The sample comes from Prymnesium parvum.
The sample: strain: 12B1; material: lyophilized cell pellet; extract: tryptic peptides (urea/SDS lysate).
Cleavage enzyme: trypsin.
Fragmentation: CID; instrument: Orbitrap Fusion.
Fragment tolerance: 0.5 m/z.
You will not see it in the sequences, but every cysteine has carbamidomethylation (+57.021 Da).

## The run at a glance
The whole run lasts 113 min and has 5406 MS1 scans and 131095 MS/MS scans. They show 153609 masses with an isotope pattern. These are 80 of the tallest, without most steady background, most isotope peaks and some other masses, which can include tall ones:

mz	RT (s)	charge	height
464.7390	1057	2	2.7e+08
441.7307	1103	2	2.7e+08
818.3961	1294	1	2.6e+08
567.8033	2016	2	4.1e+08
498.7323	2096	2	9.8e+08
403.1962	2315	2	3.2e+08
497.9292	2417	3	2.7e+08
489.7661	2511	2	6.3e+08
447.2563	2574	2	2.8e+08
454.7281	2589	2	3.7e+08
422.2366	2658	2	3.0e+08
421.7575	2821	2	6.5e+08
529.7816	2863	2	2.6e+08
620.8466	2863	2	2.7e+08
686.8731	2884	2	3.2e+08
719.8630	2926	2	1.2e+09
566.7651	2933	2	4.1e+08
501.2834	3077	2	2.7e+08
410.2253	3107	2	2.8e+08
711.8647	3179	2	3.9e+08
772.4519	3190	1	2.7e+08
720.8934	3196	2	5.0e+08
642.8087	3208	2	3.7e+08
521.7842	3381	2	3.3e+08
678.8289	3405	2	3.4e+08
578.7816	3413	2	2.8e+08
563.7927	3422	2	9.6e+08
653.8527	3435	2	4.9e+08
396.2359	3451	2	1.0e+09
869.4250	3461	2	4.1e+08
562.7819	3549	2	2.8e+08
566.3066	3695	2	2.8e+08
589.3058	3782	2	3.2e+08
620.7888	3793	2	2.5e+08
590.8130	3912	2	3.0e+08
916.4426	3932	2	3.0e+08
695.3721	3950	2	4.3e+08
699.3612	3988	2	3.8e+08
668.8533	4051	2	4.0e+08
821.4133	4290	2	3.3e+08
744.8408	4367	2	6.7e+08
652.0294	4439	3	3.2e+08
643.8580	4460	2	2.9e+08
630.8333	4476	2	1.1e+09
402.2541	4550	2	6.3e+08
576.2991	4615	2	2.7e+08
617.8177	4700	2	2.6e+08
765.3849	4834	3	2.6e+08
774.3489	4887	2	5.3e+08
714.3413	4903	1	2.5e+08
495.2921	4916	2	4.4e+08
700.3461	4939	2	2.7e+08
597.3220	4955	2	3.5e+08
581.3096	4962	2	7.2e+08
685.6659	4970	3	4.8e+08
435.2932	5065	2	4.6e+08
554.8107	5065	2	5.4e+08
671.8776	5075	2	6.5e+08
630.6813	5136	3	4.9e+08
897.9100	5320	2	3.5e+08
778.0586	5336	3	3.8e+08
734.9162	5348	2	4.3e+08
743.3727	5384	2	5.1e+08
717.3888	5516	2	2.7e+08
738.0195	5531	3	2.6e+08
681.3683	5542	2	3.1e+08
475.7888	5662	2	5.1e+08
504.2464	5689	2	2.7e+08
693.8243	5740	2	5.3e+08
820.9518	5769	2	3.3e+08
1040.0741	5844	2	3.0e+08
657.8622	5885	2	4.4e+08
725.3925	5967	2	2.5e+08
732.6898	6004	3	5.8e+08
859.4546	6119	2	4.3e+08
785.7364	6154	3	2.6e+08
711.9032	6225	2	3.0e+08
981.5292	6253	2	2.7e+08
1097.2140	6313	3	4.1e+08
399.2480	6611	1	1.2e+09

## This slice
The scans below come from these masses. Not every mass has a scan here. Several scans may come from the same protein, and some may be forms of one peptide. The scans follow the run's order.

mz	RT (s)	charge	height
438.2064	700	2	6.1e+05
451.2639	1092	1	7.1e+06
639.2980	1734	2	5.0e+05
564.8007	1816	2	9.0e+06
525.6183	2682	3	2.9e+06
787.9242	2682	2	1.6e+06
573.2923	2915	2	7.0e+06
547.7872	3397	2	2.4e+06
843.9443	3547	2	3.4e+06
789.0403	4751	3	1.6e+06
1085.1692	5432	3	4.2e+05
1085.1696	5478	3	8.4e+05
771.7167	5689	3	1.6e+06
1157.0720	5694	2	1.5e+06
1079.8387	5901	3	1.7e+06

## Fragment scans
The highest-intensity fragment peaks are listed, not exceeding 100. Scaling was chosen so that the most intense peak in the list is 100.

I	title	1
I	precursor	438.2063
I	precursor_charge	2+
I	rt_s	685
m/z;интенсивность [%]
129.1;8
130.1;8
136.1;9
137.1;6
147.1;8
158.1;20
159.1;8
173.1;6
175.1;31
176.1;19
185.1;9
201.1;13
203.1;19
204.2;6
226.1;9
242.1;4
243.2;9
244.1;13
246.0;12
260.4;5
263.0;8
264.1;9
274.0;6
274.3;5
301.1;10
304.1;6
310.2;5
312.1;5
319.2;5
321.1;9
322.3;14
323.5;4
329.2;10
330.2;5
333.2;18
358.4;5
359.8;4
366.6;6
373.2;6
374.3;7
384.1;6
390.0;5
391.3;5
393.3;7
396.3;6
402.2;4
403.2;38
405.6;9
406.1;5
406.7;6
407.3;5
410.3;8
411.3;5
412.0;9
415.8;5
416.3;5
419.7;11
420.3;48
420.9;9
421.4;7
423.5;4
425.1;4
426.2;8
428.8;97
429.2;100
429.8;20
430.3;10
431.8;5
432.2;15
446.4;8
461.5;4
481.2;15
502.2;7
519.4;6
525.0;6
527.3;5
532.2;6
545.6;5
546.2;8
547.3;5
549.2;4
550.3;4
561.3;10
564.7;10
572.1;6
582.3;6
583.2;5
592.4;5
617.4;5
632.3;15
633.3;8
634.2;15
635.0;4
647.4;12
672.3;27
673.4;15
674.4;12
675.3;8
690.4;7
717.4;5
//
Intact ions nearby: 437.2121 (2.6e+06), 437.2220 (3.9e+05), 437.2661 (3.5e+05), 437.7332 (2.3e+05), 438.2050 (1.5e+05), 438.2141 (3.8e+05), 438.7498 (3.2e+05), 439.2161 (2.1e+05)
Best hit: ENADLGEK
Chance of being right: 95%
Source protein: Histidine kinase/HSP90-like ATPase domain-containing protein (AB1Y20_002618, A0AB34JB56)
Peak assignments: y1 (147.1), y3 (333.2), y4 (446.4), y5 (561.3), y6 (632.3), b2 (244.1), y1-H2O (129.1), b2-H2O (226.1), b6-H2O (582.3), p-H2O²⁺ (429.2)

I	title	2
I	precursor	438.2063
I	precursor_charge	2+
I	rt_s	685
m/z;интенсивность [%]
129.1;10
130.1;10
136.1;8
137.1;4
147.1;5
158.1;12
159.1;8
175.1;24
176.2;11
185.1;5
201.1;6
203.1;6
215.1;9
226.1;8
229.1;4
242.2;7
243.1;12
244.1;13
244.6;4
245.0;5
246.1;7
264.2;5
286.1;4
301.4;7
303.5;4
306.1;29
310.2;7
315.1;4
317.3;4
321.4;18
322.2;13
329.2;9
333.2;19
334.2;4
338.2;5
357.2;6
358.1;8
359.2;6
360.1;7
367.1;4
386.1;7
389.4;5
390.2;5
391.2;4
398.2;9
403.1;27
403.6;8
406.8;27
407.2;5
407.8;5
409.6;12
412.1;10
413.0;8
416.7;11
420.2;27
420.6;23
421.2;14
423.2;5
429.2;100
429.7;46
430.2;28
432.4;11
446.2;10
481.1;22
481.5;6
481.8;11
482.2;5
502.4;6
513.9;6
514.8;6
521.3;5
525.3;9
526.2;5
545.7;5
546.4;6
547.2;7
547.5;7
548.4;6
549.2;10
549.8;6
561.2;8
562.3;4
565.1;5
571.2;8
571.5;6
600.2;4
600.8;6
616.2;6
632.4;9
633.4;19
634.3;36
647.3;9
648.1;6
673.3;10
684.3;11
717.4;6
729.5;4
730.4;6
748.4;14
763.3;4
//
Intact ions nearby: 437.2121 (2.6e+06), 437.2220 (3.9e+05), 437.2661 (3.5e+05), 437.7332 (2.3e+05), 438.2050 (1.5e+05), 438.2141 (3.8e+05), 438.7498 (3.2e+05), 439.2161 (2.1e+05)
The same precursor as scan 1 and at about the same time. Recurring here: scan 1's b2, y1, y3, y4, y5 and y6.
Best hit: ENADLGEK
Chance of being right: 99%
Source protein: Histidine kinase/HSP90-like ATPase domain-containing protein (AB1Y20_002618, A0AB34JB56)
Peak assignments: y1 (147.1), y3 (333.2), y4 (446.2), y5 (561.2), y6 (632.4), b2 (244.1), b6 (600.2), y1-H2O (129.1), b2-H2O (226.1), b4-H2O (412.1), b5-H2O (525.3), p-H2O²⁺ (429.2)

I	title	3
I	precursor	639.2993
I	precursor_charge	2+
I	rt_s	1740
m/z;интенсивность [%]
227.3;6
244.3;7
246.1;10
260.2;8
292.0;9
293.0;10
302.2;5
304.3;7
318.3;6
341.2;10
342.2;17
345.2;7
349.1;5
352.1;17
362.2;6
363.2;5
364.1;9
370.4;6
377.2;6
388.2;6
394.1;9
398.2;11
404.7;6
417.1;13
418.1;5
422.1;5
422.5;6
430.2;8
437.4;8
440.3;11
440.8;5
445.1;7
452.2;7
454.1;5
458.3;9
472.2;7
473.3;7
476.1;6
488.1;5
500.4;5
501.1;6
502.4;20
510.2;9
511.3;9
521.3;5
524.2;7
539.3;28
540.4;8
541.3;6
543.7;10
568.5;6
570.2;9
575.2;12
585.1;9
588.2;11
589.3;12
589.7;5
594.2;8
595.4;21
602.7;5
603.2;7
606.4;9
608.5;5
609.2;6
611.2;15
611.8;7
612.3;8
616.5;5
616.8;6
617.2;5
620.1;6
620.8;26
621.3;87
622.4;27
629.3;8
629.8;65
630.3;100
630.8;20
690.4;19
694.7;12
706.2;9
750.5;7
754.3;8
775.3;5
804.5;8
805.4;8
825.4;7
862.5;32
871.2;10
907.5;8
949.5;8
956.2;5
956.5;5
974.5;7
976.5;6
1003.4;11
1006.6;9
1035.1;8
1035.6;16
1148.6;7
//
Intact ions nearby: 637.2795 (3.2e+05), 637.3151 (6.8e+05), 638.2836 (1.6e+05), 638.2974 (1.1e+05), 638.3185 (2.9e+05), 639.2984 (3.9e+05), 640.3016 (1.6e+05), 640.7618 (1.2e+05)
Best hit: EAAGSGDTTALER
Chance of being right: 99%
Source protein: Uncharacterized protein (AB1Y20_013027, A0AB34IJG9)
Peak assignments: y3 (417.1), y5 (589.3), y6 (690.4), y7 (805.4), y8 (862.5), y9 (949.5), y10 (1006.6), y11²⁺ (539.3), y12 (1148.6), b7 (588.2), b11 (974.5), b5-H2O (398.2), b7-H2O (570.2), b11-H2O (956.5), a5 (388.2), p-H2O²⁺ (630.3)

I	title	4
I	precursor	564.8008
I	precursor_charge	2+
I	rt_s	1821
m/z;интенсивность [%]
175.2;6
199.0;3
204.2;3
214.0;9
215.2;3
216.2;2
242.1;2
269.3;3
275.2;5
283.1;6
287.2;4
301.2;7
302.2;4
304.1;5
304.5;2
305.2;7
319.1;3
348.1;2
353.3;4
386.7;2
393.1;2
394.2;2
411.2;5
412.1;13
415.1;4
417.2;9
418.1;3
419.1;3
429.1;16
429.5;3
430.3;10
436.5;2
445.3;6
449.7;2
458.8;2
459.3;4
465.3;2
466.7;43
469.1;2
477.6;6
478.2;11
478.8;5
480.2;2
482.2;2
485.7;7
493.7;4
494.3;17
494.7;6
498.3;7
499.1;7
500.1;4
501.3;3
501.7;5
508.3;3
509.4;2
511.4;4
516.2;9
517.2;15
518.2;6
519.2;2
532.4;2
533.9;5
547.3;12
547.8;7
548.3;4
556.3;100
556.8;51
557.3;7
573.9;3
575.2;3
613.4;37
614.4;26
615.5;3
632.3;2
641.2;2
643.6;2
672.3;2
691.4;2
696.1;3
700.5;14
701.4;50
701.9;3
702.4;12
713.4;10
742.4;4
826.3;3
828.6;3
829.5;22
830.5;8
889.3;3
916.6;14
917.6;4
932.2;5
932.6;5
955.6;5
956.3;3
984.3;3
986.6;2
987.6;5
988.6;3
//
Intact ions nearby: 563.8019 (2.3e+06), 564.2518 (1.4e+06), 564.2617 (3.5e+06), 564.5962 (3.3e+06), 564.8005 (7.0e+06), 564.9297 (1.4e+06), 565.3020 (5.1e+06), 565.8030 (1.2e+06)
Best hit: AAASQSPVLER
Chance of being right: 99%
Source protein: Histidine kinase/HSP90-like ATPase domain-containing protein (AB1Y20_002618, A0AB34JB56)
Peak assignments: y1 (175.2), y2 (304.1), y3 (417.2), y5 (613.4), y6 (700.5), y9 (986.6), y9²⁺ (494.3), b3 (214.0), b4 (301.2), b5 (429.1), b4-H2O (283.1), b5-H2O (411.2), b5-NH3 (412.1), y4 or b6 (516.2), p-NH3²⁺ (556.8), y3 M+1 (418.1)

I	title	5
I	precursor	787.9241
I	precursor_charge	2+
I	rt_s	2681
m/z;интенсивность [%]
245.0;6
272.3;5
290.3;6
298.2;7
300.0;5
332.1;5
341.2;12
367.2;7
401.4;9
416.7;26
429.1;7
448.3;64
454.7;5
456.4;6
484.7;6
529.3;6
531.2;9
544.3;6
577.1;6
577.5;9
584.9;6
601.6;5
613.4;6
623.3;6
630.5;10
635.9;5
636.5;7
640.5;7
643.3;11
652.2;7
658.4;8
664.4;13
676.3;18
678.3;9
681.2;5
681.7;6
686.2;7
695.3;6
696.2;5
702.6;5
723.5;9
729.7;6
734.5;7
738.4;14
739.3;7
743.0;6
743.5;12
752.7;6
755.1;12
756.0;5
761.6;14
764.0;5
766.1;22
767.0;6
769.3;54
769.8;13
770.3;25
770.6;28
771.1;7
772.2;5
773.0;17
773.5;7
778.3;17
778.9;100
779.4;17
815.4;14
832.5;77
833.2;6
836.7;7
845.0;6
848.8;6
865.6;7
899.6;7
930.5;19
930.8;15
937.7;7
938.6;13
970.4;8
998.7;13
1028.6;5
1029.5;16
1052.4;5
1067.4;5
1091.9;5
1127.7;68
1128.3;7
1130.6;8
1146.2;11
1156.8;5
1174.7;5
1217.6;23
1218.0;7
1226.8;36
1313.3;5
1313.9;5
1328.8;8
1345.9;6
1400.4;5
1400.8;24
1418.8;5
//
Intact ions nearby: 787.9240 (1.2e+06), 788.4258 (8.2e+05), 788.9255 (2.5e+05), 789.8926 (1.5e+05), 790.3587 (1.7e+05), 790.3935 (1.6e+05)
Best hit: VLQSTVDRVEVSSR
Chance of being right: 99%
Source protein: Histidine kinase/HSP90-like ATPase domain-containing protein (AB1Y20_002618, A0AB34JB56)
Peak assignments: y4 (448.3), y5 (577.5), y6 (676.3), y7 (832.5), y7²⁺ (416.7), y13²⁺ (738.4), b3 (341.2), b5 (529.3), b7 (743.5), b8 (899.6), b9 (998.7), b10 (1127.7), b11 (1226.8), b12 (1313.9), b13 (1400.8), y6-H2O (658.4), y7-NH3 (815.4), y8-NH3 (930.5), y9-H2O (1028.6), y9-NH3 (1029.5), y10-NH3 (1130.6), y11-NH3 (1217.6), p-H2O²⁺ (778.9)

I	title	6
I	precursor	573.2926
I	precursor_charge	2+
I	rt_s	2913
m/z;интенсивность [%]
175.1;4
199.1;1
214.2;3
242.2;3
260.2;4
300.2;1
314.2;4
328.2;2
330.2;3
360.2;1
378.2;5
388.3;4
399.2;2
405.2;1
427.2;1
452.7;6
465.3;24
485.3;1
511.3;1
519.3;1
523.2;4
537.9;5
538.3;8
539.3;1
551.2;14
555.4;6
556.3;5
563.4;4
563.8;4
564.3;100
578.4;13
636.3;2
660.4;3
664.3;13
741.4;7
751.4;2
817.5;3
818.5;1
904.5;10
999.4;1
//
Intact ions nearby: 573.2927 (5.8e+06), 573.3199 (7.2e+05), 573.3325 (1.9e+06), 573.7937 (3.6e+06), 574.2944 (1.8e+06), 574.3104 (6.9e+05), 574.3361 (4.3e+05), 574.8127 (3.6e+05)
Best hit: QIYYISGSSK
Chance of being right: 99%
Source protein: Histidine kinase/HSP90-like ATPase domain-containing protein (AB1Y20_002618, A0AB34JB56)
Peak assignments: y4 (378.2), y5 (465.3), y6 (578.4), y7 (741.4), y8 (904.5), y8²⁺ (452.7), b2 (242.2), b3 (405.2), b3-NH3 (388.3), b4-NH3 (551.2), b5-NH3 (664.3), b6-NH3 (751.4), a2 (214.2), p-H2O²⁺ (564.3)

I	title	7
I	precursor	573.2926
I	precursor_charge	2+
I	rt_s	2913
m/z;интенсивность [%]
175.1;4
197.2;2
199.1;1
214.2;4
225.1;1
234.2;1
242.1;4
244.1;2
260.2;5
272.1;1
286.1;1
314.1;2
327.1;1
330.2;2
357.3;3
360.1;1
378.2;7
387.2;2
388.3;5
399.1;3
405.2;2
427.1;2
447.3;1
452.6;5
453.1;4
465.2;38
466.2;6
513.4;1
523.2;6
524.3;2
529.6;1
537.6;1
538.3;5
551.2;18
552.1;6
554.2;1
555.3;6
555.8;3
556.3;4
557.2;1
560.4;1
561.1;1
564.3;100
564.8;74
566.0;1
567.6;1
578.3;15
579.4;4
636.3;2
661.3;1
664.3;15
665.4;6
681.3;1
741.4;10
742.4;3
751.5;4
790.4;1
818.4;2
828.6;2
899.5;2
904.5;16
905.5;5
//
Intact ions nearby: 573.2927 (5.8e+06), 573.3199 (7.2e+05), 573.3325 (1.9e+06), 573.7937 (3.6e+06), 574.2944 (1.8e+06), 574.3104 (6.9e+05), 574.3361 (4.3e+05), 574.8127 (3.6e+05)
Same precursor as scan 6 and at about the same time. Recurring here: that scan's b2, y4, y5, y6, y7 and y8.
Best hit: QIYYISGSSK
Chance of being right: 99%
Source protein: Histidine kinase/HSP90-like ATPase domain-containing protein (AB1Y20_002618, A0AB34JB56)
Peak assignments: y4 (378.2), y5 (465.2), y6 (578.3), y7 (741.4), y8 (904.5), b2 (242.1), b3-NH3 (388.3), b4-NH3 (551.2), b5-NH3 (664.3), b6-NH3 (751.5), a2 (214.2), p-H2O²⁺ (564.3), y5 M+1 (466.2), b4-NH3 M+1 (552.1), y6 M+1 (579.4), b5-NH3 M+1 (665.4), y7 M+1 (742.4), y8 M+1 (905.5)

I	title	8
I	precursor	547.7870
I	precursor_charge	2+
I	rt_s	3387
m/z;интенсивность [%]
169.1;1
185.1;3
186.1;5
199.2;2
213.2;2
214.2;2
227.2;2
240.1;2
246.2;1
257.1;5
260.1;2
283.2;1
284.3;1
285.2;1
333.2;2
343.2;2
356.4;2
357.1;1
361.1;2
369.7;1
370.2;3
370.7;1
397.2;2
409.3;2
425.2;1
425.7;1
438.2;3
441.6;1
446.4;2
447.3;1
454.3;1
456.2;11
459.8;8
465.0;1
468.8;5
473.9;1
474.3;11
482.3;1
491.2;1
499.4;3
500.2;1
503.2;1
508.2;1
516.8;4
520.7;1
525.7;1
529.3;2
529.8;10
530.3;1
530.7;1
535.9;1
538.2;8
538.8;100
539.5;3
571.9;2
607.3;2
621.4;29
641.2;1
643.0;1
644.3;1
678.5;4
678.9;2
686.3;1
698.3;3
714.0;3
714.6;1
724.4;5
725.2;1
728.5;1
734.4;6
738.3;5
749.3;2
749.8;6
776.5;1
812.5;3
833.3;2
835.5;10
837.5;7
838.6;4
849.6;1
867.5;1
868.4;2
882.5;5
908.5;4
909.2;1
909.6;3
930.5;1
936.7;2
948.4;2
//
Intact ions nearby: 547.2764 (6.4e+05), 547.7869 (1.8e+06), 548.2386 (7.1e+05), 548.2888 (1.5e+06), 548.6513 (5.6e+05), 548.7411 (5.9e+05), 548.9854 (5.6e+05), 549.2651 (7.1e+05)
Best hit: TGTTLPDYVK
Chance of being right: 99%
Source protein: Histidine kinase/HSP90-like ATPase domain-containing protein (AB1Y20_002618, A0AB34JB56)
Peak assignments: y3 (409.3), y5 (621.4), y6 (734.4), y7 (835.5), y8 (936.7), y8²⁺ (468.8), b4 (361.1), b5 (474.3), b9 (948.4), y8-H2O²⁺ (459.8), b4-H2O (343.2), b5-H2O (456.2), a5 (446.4), p-H2O²⁺ (538.8)

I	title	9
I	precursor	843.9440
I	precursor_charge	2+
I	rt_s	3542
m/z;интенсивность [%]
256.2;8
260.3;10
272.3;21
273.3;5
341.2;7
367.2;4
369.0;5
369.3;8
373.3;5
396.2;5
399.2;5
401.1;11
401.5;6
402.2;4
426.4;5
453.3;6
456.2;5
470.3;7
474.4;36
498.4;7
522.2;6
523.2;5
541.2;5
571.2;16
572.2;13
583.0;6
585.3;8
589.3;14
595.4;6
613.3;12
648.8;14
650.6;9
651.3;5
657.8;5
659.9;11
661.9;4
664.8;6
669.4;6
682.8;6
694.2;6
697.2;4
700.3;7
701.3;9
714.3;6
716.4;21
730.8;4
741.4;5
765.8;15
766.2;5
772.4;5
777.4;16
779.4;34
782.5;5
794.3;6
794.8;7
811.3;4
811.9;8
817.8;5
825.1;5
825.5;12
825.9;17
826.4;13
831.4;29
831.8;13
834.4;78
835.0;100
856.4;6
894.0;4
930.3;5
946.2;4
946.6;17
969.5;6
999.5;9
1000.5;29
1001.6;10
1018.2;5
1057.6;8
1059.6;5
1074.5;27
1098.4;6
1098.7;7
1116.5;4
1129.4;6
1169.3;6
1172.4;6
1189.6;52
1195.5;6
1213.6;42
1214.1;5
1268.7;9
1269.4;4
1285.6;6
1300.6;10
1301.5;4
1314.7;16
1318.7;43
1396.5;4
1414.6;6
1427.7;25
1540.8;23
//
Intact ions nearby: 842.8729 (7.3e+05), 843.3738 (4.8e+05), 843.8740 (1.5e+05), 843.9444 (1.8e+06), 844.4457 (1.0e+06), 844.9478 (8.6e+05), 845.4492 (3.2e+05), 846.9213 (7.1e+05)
Best hit: VGVIEDQDNKDTLLK
Chance of being right: 99%
Source protein: Histidine kinase/HSP90-like ATPase domain-containing protein (AB1Y20_002618, A0AB34JB56)
Peak assignments: y2 (260.3), y3 (373.3), y4 (474.4), y5 (589.3), y7 (831.4), y8 (946.6), y9 (1074.5), y10 (1189.6), y11 (1318.7), y11²⁺ (659.9), y12²⁺ (716.4), y13²⁺ (765.8), b3 (256.2), b4 (369.3), b5 (498.4), b6 (613.3), b7 (741.4), b8 (856.4), b10 (1098.7), b11 (1213.6), b12 (1314.7), b13 (1427.7), b14 (1540.8), y9-NH3 (1057.6), y11-H2O (1300.6), b11-H2O (1195.5), a5 (470.3), a6 (585.3), p-H2O²⁺ (835.0), y11-H2O M+1 (1301.5)

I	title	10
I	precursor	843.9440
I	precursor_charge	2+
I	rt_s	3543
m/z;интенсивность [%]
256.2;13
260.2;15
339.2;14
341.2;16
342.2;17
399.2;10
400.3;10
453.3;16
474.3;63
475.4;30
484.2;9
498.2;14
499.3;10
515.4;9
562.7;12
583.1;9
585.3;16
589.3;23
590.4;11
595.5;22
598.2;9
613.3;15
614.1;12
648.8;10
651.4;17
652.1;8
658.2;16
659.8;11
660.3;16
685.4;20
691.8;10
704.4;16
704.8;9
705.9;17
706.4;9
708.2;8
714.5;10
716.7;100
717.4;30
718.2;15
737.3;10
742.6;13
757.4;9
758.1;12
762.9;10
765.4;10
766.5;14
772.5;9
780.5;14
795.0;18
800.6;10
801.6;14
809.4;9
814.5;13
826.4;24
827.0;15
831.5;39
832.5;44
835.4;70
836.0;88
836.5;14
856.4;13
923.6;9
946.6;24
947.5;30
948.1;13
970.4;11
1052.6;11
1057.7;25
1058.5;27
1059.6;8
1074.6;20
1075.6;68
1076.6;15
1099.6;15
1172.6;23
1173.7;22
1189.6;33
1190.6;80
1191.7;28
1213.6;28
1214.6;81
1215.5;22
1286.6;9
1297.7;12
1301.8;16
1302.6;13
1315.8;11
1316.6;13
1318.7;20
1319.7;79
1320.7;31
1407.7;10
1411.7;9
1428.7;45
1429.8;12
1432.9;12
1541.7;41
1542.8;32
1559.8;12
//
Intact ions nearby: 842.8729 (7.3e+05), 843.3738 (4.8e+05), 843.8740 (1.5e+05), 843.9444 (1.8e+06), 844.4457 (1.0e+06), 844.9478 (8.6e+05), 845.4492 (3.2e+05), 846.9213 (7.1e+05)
The same precursor as scan 9 and at about the same time. Recurring here: scan 9's y5, y7, y8, y9, y10, y11, y11²⁺ and y12²⁺.
Best hit: VGVIEDQDNKDTLLK
Chance of being right: 99%
Source protein: Histidine kinase/HSP90-like ATPase domain-containing protein (AB1Y20_002618, A0AB34JB56)
Peak assignments: y2 (260.2), y4 (474.3), y5 (589.3), y6 (717.4), y7 (831.5), y8 (946.6), y9 (1074.6), y10 (1189.6), y11 (1318.7), y11²⁺ (659.8), y12²⁺ (716.7), b3 (256.2), b5 (498.2), b6 (613.3), b8 (856.4), b9 (970.4), b11 (1213.6), y7-NH3 (814.5), y10-NH3 (1172.6), a4 (341.2), a6 (585.3), a12 (1286.6), p-H2O²⁺ (835.4), y5 M+1 (590.4)

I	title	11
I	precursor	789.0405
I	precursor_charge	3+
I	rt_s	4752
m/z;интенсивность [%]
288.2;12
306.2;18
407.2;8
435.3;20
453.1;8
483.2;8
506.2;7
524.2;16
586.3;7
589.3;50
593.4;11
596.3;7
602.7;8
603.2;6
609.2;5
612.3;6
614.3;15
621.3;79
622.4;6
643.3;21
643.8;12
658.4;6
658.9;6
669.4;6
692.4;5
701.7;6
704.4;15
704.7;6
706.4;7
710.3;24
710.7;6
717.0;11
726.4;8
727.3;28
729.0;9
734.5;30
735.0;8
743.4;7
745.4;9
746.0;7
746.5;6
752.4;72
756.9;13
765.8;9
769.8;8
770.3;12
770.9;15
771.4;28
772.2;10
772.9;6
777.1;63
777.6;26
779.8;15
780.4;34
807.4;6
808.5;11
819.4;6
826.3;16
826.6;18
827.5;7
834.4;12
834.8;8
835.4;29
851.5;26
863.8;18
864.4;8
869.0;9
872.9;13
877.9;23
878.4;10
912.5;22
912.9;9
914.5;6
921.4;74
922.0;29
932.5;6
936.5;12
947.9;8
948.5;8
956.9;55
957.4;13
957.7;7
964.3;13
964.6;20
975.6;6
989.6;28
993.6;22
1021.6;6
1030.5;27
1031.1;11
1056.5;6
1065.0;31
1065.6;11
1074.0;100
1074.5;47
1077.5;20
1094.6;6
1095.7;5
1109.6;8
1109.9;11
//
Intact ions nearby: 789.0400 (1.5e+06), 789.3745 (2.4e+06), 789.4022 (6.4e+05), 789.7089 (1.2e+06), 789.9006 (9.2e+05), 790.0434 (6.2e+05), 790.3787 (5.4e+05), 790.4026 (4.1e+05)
Against scan 8, this peptide measures about 1270.54 Da heavier. Recurring here: that scan's y5, y6, y7 and y8.
Best hit: FASFASSESNDKTGTTLPDYVK
Chance of being right: 99%
Source protein: Histidine kinase/HSP90-like ATPase domain-containing protein (AB1Y20_002618, A0AB34JB56)
Peak assignments: y5 (621.3), y6 (734.5), y7 (835.4), y8 (936.5), y9 (993.6), y10 (1094.6), y12²⁺ (669.4), y13²⁺ (726.4), y14²⁺ (769.8), y15²⁺ (834.4), y16²⁺ (877.9), y18²⁺ (956.9), y19²⁺ (1030.5), y20²⁺ (1074.0), y21²⁺ (1109.6), b3 (306.2), b4 (453.1), b9 (914.5), b15²⁺ (765.8), b17²⁺ (872.9), y9-H2O (975.6), b3-H2O (288.2), b4-H2O (435.3), y4 or b5 (524.2), y17²⁺ or b18²⁺ (921.4), y5 M+1 (622.4)

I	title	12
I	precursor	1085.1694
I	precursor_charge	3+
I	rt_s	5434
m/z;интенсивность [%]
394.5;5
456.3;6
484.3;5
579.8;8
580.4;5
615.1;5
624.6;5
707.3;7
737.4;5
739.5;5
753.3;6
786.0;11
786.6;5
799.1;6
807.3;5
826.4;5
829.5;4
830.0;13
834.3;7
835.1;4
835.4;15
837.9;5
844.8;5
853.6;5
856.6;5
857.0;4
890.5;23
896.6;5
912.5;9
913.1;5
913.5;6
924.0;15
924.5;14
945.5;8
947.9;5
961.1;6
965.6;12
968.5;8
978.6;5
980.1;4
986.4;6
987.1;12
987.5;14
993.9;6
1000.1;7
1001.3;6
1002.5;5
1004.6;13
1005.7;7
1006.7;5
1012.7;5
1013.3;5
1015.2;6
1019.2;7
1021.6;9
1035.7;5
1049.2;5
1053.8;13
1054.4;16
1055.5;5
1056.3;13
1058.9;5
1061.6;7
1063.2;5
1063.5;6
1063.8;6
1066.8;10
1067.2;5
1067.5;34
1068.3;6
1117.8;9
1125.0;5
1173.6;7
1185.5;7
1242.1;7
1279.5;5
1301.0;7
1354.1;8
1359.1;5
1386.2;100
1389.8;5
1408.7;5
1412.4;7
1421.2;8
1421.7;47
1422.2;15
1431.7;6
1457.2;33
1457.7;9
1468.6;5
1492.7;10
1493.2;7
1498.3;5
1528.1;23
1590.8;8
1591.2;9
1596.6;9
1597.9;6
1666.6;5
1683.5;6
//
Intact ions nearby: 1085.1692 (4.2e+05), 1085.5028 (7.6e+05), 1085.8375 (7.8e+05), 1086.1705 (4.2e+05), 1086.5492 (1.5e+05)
Best hit: AQAAAAGNDDMMGGM(+15.99)GMSPNLEINPTHPVVLK
Chance of being right: 45%
Next best: AQAAAAGNDDMMGGMGM(+15.99)SPNLEINPTHPVVLK (20%); AQAAAAGNDDM(+15.99)MGGMGMSPNLEINPTHPVVLK (15%); AQAAAAGNDDMM(+15.99)GGMGMSPNLEINPTHPVVLK (10%)
Localization is not certain.
Source protein: Histidine kinase/HSP90-like ATPase domain-containing protein (AB1Y20_002618, A0AB34JB56)
Peak assignments for the leading candidate: y8 (890.5), y10 (1117.8), y14²⁺ (786.0), y15²⁺ (830.0), y20²⁺ (1054.4), y26³⁺ (924.5), y27²⁺ (1421.7), y29²⁺ (1492.7), y30²⁺ (1528.1), b6 (484.3), b15 (1408.7), b17 (1596.6), y9-NH3 (987.5), b9-NH3 (753.3), y9 or b21²⁺ (1004.6)

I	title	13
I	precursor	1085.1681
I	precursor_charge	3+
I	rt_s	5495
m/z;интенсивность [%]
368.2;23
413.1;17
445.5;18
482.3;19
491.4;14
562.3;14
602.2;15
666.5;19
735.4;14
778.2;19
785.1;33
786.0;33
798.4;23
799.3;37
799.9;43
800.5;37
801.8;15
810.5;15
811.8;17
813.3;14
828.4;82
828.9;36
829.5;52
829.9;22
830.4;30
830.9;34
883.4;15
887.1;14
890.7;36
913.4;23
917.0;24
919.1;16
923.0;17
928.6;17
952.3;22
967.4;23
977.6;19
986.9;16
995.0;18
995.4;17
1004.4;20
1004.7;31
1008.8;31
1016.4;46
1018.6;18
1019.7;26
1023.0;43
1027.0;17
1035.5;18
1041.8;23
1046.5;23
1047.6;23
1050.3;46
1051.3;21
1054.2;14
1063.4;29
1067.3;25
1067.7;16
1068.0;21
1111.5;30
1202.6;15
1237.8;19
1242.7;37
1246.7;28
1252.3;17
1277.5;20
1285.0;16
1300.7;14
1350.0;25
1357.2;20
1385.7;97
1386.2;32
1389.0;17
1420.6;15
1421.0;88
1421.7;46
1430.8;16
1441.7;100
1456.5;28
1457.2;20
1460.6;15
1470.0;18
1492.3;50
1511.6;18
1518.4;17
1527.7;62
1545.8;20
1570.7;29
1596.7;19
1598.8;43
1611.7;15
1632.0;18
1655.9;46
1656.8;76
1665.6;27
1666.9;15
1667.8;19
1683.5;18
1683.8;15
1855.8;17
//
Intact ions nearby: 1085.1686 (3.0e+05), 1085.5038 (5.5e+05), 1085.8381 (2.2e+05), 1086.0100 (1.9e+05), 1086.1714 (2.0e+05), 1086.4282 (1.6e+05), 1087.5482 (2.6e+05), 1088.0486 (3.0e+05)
Best hit: AQAAAAGNDDM(+15.99)MGGMGMSPNLEINPTHPVVLK
Chance of being right: 50%
Next best: AQAAAAGNDDMMGGM(+15.99)GMSPNLEINPTHPVVLK (20%); AQAAAAGNDDMM(+15.99)GGMGMSPNLEINPTHPVVLK (20%)
Localization is not certain.
Source protein: Histidine kinase/HSP90-like ATPase domain-containing protein (AB1Y20_002618, A0AB34JB56)
Peak assignments for the leading candidate: y11 (1246.7), y14 (1570.7), y20²⁺ (1046.5), y21²⁺ (1111.5), y23²⁺ (1242.7), y23³⁺ (828.9), y25²⁺ (1357.2), y26²⁺ (1385.7), y27²⁺ (1421.0), y29²⁺ (1492.3), y30²⁺ (1527.7), b5 (413.1), b14 (1277.5), b17 (1596.7), b17²⁺ (799.3), b18 (1683.5), b27²⁺ (1350.0), b18-H2O (1665.6), y8 or b19²⁺ (890.7), y29³⁺ or b21-H2O²⁺ (995.4), y9 or b21²⁺ (1004.7)

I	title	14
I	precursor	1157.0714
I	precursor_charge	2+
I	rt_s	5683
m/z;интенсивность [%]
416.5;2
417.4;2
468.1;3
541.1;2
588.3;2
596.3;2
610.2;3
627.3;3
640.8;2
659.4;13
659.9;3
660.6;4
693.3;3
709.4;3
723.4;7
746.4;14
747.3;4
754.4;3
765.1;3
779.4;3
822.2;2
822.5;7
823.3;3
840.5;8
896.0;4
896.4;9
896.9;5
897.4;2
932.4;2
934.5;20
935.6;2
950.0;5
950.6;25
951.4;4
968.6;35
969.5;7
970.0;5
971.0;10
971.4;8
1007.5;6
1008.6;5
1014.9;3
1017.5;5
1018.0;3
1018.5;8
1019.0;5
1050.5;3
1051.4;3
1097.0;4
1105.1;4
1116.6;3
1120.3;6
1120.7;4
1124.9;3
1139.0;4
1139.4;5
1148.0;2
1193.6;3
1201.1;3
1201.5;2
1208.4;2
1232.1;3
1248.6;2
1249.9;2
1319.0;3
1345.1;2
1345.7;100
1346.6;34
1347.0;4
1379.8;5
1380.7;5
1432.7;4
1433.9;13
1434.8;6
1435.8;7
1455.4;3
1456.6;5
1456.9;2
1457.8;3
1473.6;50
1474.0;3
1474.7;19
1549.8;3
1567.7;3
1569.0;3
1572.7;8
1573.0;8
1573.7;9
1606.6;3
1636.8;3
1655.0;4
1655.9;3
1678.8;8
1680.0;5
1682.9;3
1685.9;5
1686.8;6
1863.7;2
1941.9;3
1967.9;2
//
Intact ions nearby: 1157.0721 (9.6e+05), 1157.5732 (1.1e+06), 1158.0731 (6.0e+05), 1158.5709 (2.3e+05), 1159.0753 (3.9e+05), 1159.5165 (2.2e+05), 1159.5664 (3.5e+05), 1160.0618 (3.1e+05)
Best hit: LTASPSALVQPQWGMSPQMQR
Chance of being right: 99%
Source protein: Histidine kinase/HSP90-like ATPase domain-containing protein (AB1Y20_002618, A0AB34JB56)
Peak assignments: y5 (659.4), y6 (746.4), y8 (934.5), y9 (1120.7), y10 (1248.6), y11 (1345.7), y12 (1473.6), y13 (1572.7), y14 (1685.9), y17²⁺ (971.0), b9 (840.5), b10 (968.6), b12 (1193.6), b13 (1379.8), b15 (1567.7), b16 (1655.0), y12-NH3 (1456.6), b7-H2O (610.2), b8-H2O (723.4), b9-H2O (822.5), b10-H2O (950.6), b15-H2O (1549.8), b16-H2O (1636.8), y6 M+1 (747.3), y8 M+1 (935.6), b10 M+1 (969.5), y11 M+1 (1346.6), b16 M+1 (1655.9), y14 M+1 (1686.8)

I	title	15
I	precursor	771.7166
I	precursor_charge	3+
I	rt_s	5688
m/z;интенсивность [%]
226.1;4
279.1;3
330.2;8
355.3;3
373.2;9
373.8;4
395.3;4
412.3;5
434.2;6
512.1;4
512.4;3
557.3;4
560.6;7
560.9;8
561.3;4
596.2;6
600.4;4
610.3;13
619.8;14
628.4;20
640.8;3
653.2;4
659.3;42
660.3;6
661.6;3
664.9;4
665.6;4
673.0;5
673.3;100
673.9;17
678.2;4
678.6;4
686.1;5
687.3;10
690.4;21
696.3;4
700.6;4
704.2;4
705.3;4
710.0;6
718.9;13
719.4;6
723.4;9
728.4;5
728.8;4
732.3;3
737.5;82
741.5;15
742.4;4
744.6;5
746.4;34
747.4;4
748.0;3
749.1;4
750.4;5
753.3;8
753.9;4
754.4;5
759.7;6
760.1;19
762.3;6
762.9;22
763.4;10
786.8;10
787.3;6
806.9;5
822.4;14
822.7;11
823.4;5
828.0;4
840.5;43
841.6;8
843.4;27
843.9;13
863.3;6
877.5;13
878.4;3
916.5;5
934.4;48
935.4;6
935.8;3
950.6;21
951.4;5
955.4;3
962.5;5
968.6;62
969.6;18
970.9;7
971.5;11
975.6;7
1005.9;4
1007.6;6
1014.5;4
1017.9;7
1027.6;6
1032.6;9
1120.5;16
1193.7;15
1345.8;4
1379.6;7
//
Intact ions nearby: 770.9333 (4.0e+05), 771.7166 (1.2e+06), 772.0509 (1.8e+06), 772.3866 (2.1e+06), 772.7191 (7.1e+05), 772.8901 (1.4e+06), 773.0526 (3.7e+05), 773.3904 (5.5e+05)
Same neutral mass as scan 14, in a different charge state and at about the same time. The peaks in common include scan 14's b10, b12, y5, y6, y8, y9, y11 and y17²⁺.
Best hit: LTASPSALVQPQWGMSPQMQR
Chance of being right: 99%
Source protein: Histidine kinase/HSP90-like ATPase domain-containing protein (AB1Y20_002618, A0AB34JB56)
Peak assignments: y3 (434.2), y5 (659.3), y5²⁺ (330.2), y6 (746.4), y7 (877.5), y8 (934.4), y9 (1120.5), y11 (1345.8), y11²⁺ (673.3), y12²⁺ (737.5), y13²⁺ (786.8), y14²⁺ (843.4), y17²⁺ (971.5), y18²⁺ (1014.5), b4 (373.2), b6 (557.3), b7 (628.4), b8 (741.5), b9 (840.5), b10 (968.6), b12 (1193.7), b13²⁺ (690.4), b14²⁺ (718.9), b16²⁺ (828.0), y8-H2O (916.5), b4-H2O (355.3), b7-H2O (610.3), b8-H2O (723.4), b10-H2O (950.6), y5 M+1 (660.3), b8 M+1 (742.4), y6 M+1 (747.4), b9 M+1 (841.6), y7 M+1 (878.4), y8 M+1 (935.4), b10-H2O M+1 (951.4), b10 M+1 (969.6)

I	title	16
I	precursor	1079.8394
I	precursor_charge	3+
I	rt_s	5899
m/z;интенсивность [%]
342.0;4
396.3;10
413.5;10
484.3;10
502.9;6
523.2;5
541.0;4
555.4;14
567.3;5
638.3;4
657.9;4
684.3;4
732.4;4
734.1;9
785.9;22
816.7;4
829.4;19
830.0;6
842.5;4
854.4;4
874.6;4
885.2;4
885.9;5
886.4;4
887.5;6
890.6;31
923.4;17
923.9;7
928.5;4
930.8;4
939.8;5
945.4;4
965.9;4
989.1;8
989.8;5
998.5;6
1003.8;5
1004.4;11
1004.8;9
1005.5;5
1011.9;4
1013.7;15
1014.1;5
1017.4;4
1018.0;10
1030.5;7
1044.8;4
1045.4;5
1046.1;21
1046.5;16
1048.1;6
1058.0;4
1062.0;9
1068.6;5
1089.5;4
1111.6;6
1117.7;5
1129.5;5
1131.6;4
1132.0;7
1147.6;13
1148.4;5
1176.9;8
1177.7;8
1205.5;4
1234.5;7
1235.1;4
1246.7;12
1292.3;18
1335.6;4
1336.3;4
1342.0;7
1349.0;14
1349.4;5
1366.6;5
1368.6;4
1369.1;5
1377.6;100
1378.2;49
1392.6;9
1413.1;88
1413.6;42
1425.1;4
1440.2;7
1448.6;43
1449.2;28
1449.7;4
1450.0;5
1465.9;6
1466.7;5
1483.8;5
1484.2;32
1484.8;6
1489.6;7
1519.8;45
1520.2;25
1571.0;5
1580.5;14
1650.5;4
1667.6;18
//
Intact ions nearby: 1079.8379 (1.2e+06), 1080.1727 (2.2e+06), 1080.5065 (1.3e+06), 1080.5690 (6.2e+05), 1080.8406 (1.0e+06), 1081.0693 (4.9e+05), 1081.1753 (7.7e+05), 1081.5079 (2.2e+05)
Best hit: AQAAAAGNDDMMGGMGMSPNLEINPTHPVVLK
Chance of being right: 99%
Source protein: Histidine kinase/HSP90-like ATPase domain-containing protein (AB1Y20_002618, A0AB34JB56)
Peak assignments: y5 (555.4), y8 (890.6), y9 (1004.4), y11 (1246.7), y14 (1571.0), y14²⁺ (785.9), y15²⁺ (829.4), y17²⁺ (923.4), y18²⁺ (989.1), y19²⁺ (1018.0), y20²⁺ (1046.1), y21²⁺ (1111.6), y22²⁺ (1176.9), y24²⁺ (1292.3), y25²⁺ (1349.0), y26²⁺ (1377.6), y27²⁺ (1413.1), y28²⁺ (1448.6), y29²⁺ (1484.2), y30²⁺ (1519.8), y30³⁺ (1013.7), b6 (484.3), b10 (885.2), b12 (1147.6), b15 (1392.6), b17 (1580.5), b18 (1667.6), b30²⁺ (1489.6), b5-NH3 (396.3), b7-H2O (523.2), b8-NH3 (638.3), b12-H2O (1129.5), b12 M+1 (1148.4)

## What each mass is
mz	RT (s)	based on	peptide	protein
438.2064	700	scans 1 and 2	ENADLGEK	Histidine kinase/HSP90-like ATPase domain-containing protein (A0AB34JB56)
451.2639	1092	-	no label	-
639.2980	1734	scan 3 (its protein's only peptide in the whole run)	EAAGSGDTTALER	Uncharacterized protein (A0AB34IJG9) (rests on one peptide)
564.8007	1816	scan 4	AAASQSPVLER	Histidine kinase/HSP90-like ATPase domain-containing protein (A0AB34JB56)
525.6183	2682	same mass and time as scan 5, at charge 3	VLQSTVDRVEVSSR	Histidine kinase/HSP90-like ATPase domain-containing protein (A0AB34JB56)
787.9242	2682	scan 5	VLQSTVDRVEVSSR	Histidine kinase/HSP90-like ATPase domain-containing protein (A0AB34JB56)
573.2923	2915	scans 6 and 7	QIYYISGSSK	Histidine kinase/HSP90-like ATPase domain-containing protein (A0AB34JB56)
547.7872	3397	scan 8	TGTTLPDYVK	Histidine kinase/HSP90-like ATPase domain-containing protein (A0AB34JB56)
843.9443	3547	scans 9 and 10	VGVIEDQDNKDTLLK	Histidine kinase/HSP90-like ATPase domain-containing protein (A0AB34JB56)
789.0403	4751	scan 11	FASFASSESNDKTGTTLPDYVK	Histidine kinase/HSP90-like ATPase domain-containing protein (A0AB34JB56)
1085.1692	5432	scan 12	AQAAAAGNDDMMGGM(+15.99)GMSPNLEINPTHPVVLK (site uncertain)	Histidine kinase/HSP90-like ATPase domain-containing protein (A0AB34JB56)
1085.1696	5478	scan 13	AQAAAAGNDDM(+15.99)MGGMGMSPNLEINPTHPVVLK (site uncertain)	Histidine kinase/HSP90-like ATPase domain-containing protein (A0AB34JB56)
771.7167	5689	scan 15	LTASPSALVQPQWGMSPQMQR	Histidine kinase/HSP90-like ATPase domain-containing protein (A0AB34JB56)
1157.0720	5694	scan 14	LTASPSALVQPQWGMSPQMQR	Histidine kinase/HSP90-like ATPase domain-containing protein (A0AB34JB56)
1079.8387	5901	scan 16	AQAAAAGNDDMMGGMGMSPNLEINPTHPVVLK	Histidine kinase/HSP90-like ATPase domain-containing protein (A0AB34JB56)

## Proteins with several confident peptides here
- Scans 1, 2, 4, 5, 6, 7, 8, 9, 10, 11, 12, 13, 14, 15 and 16: 9 peptides of Histidine kinase/HSP90-like ATPase domain-containing protein (AB1Y20_002618, A0AB34JB56). These scans cover residues 505-541, 549-569, 606-613, 638-672 and 676-707 of its 814 residues.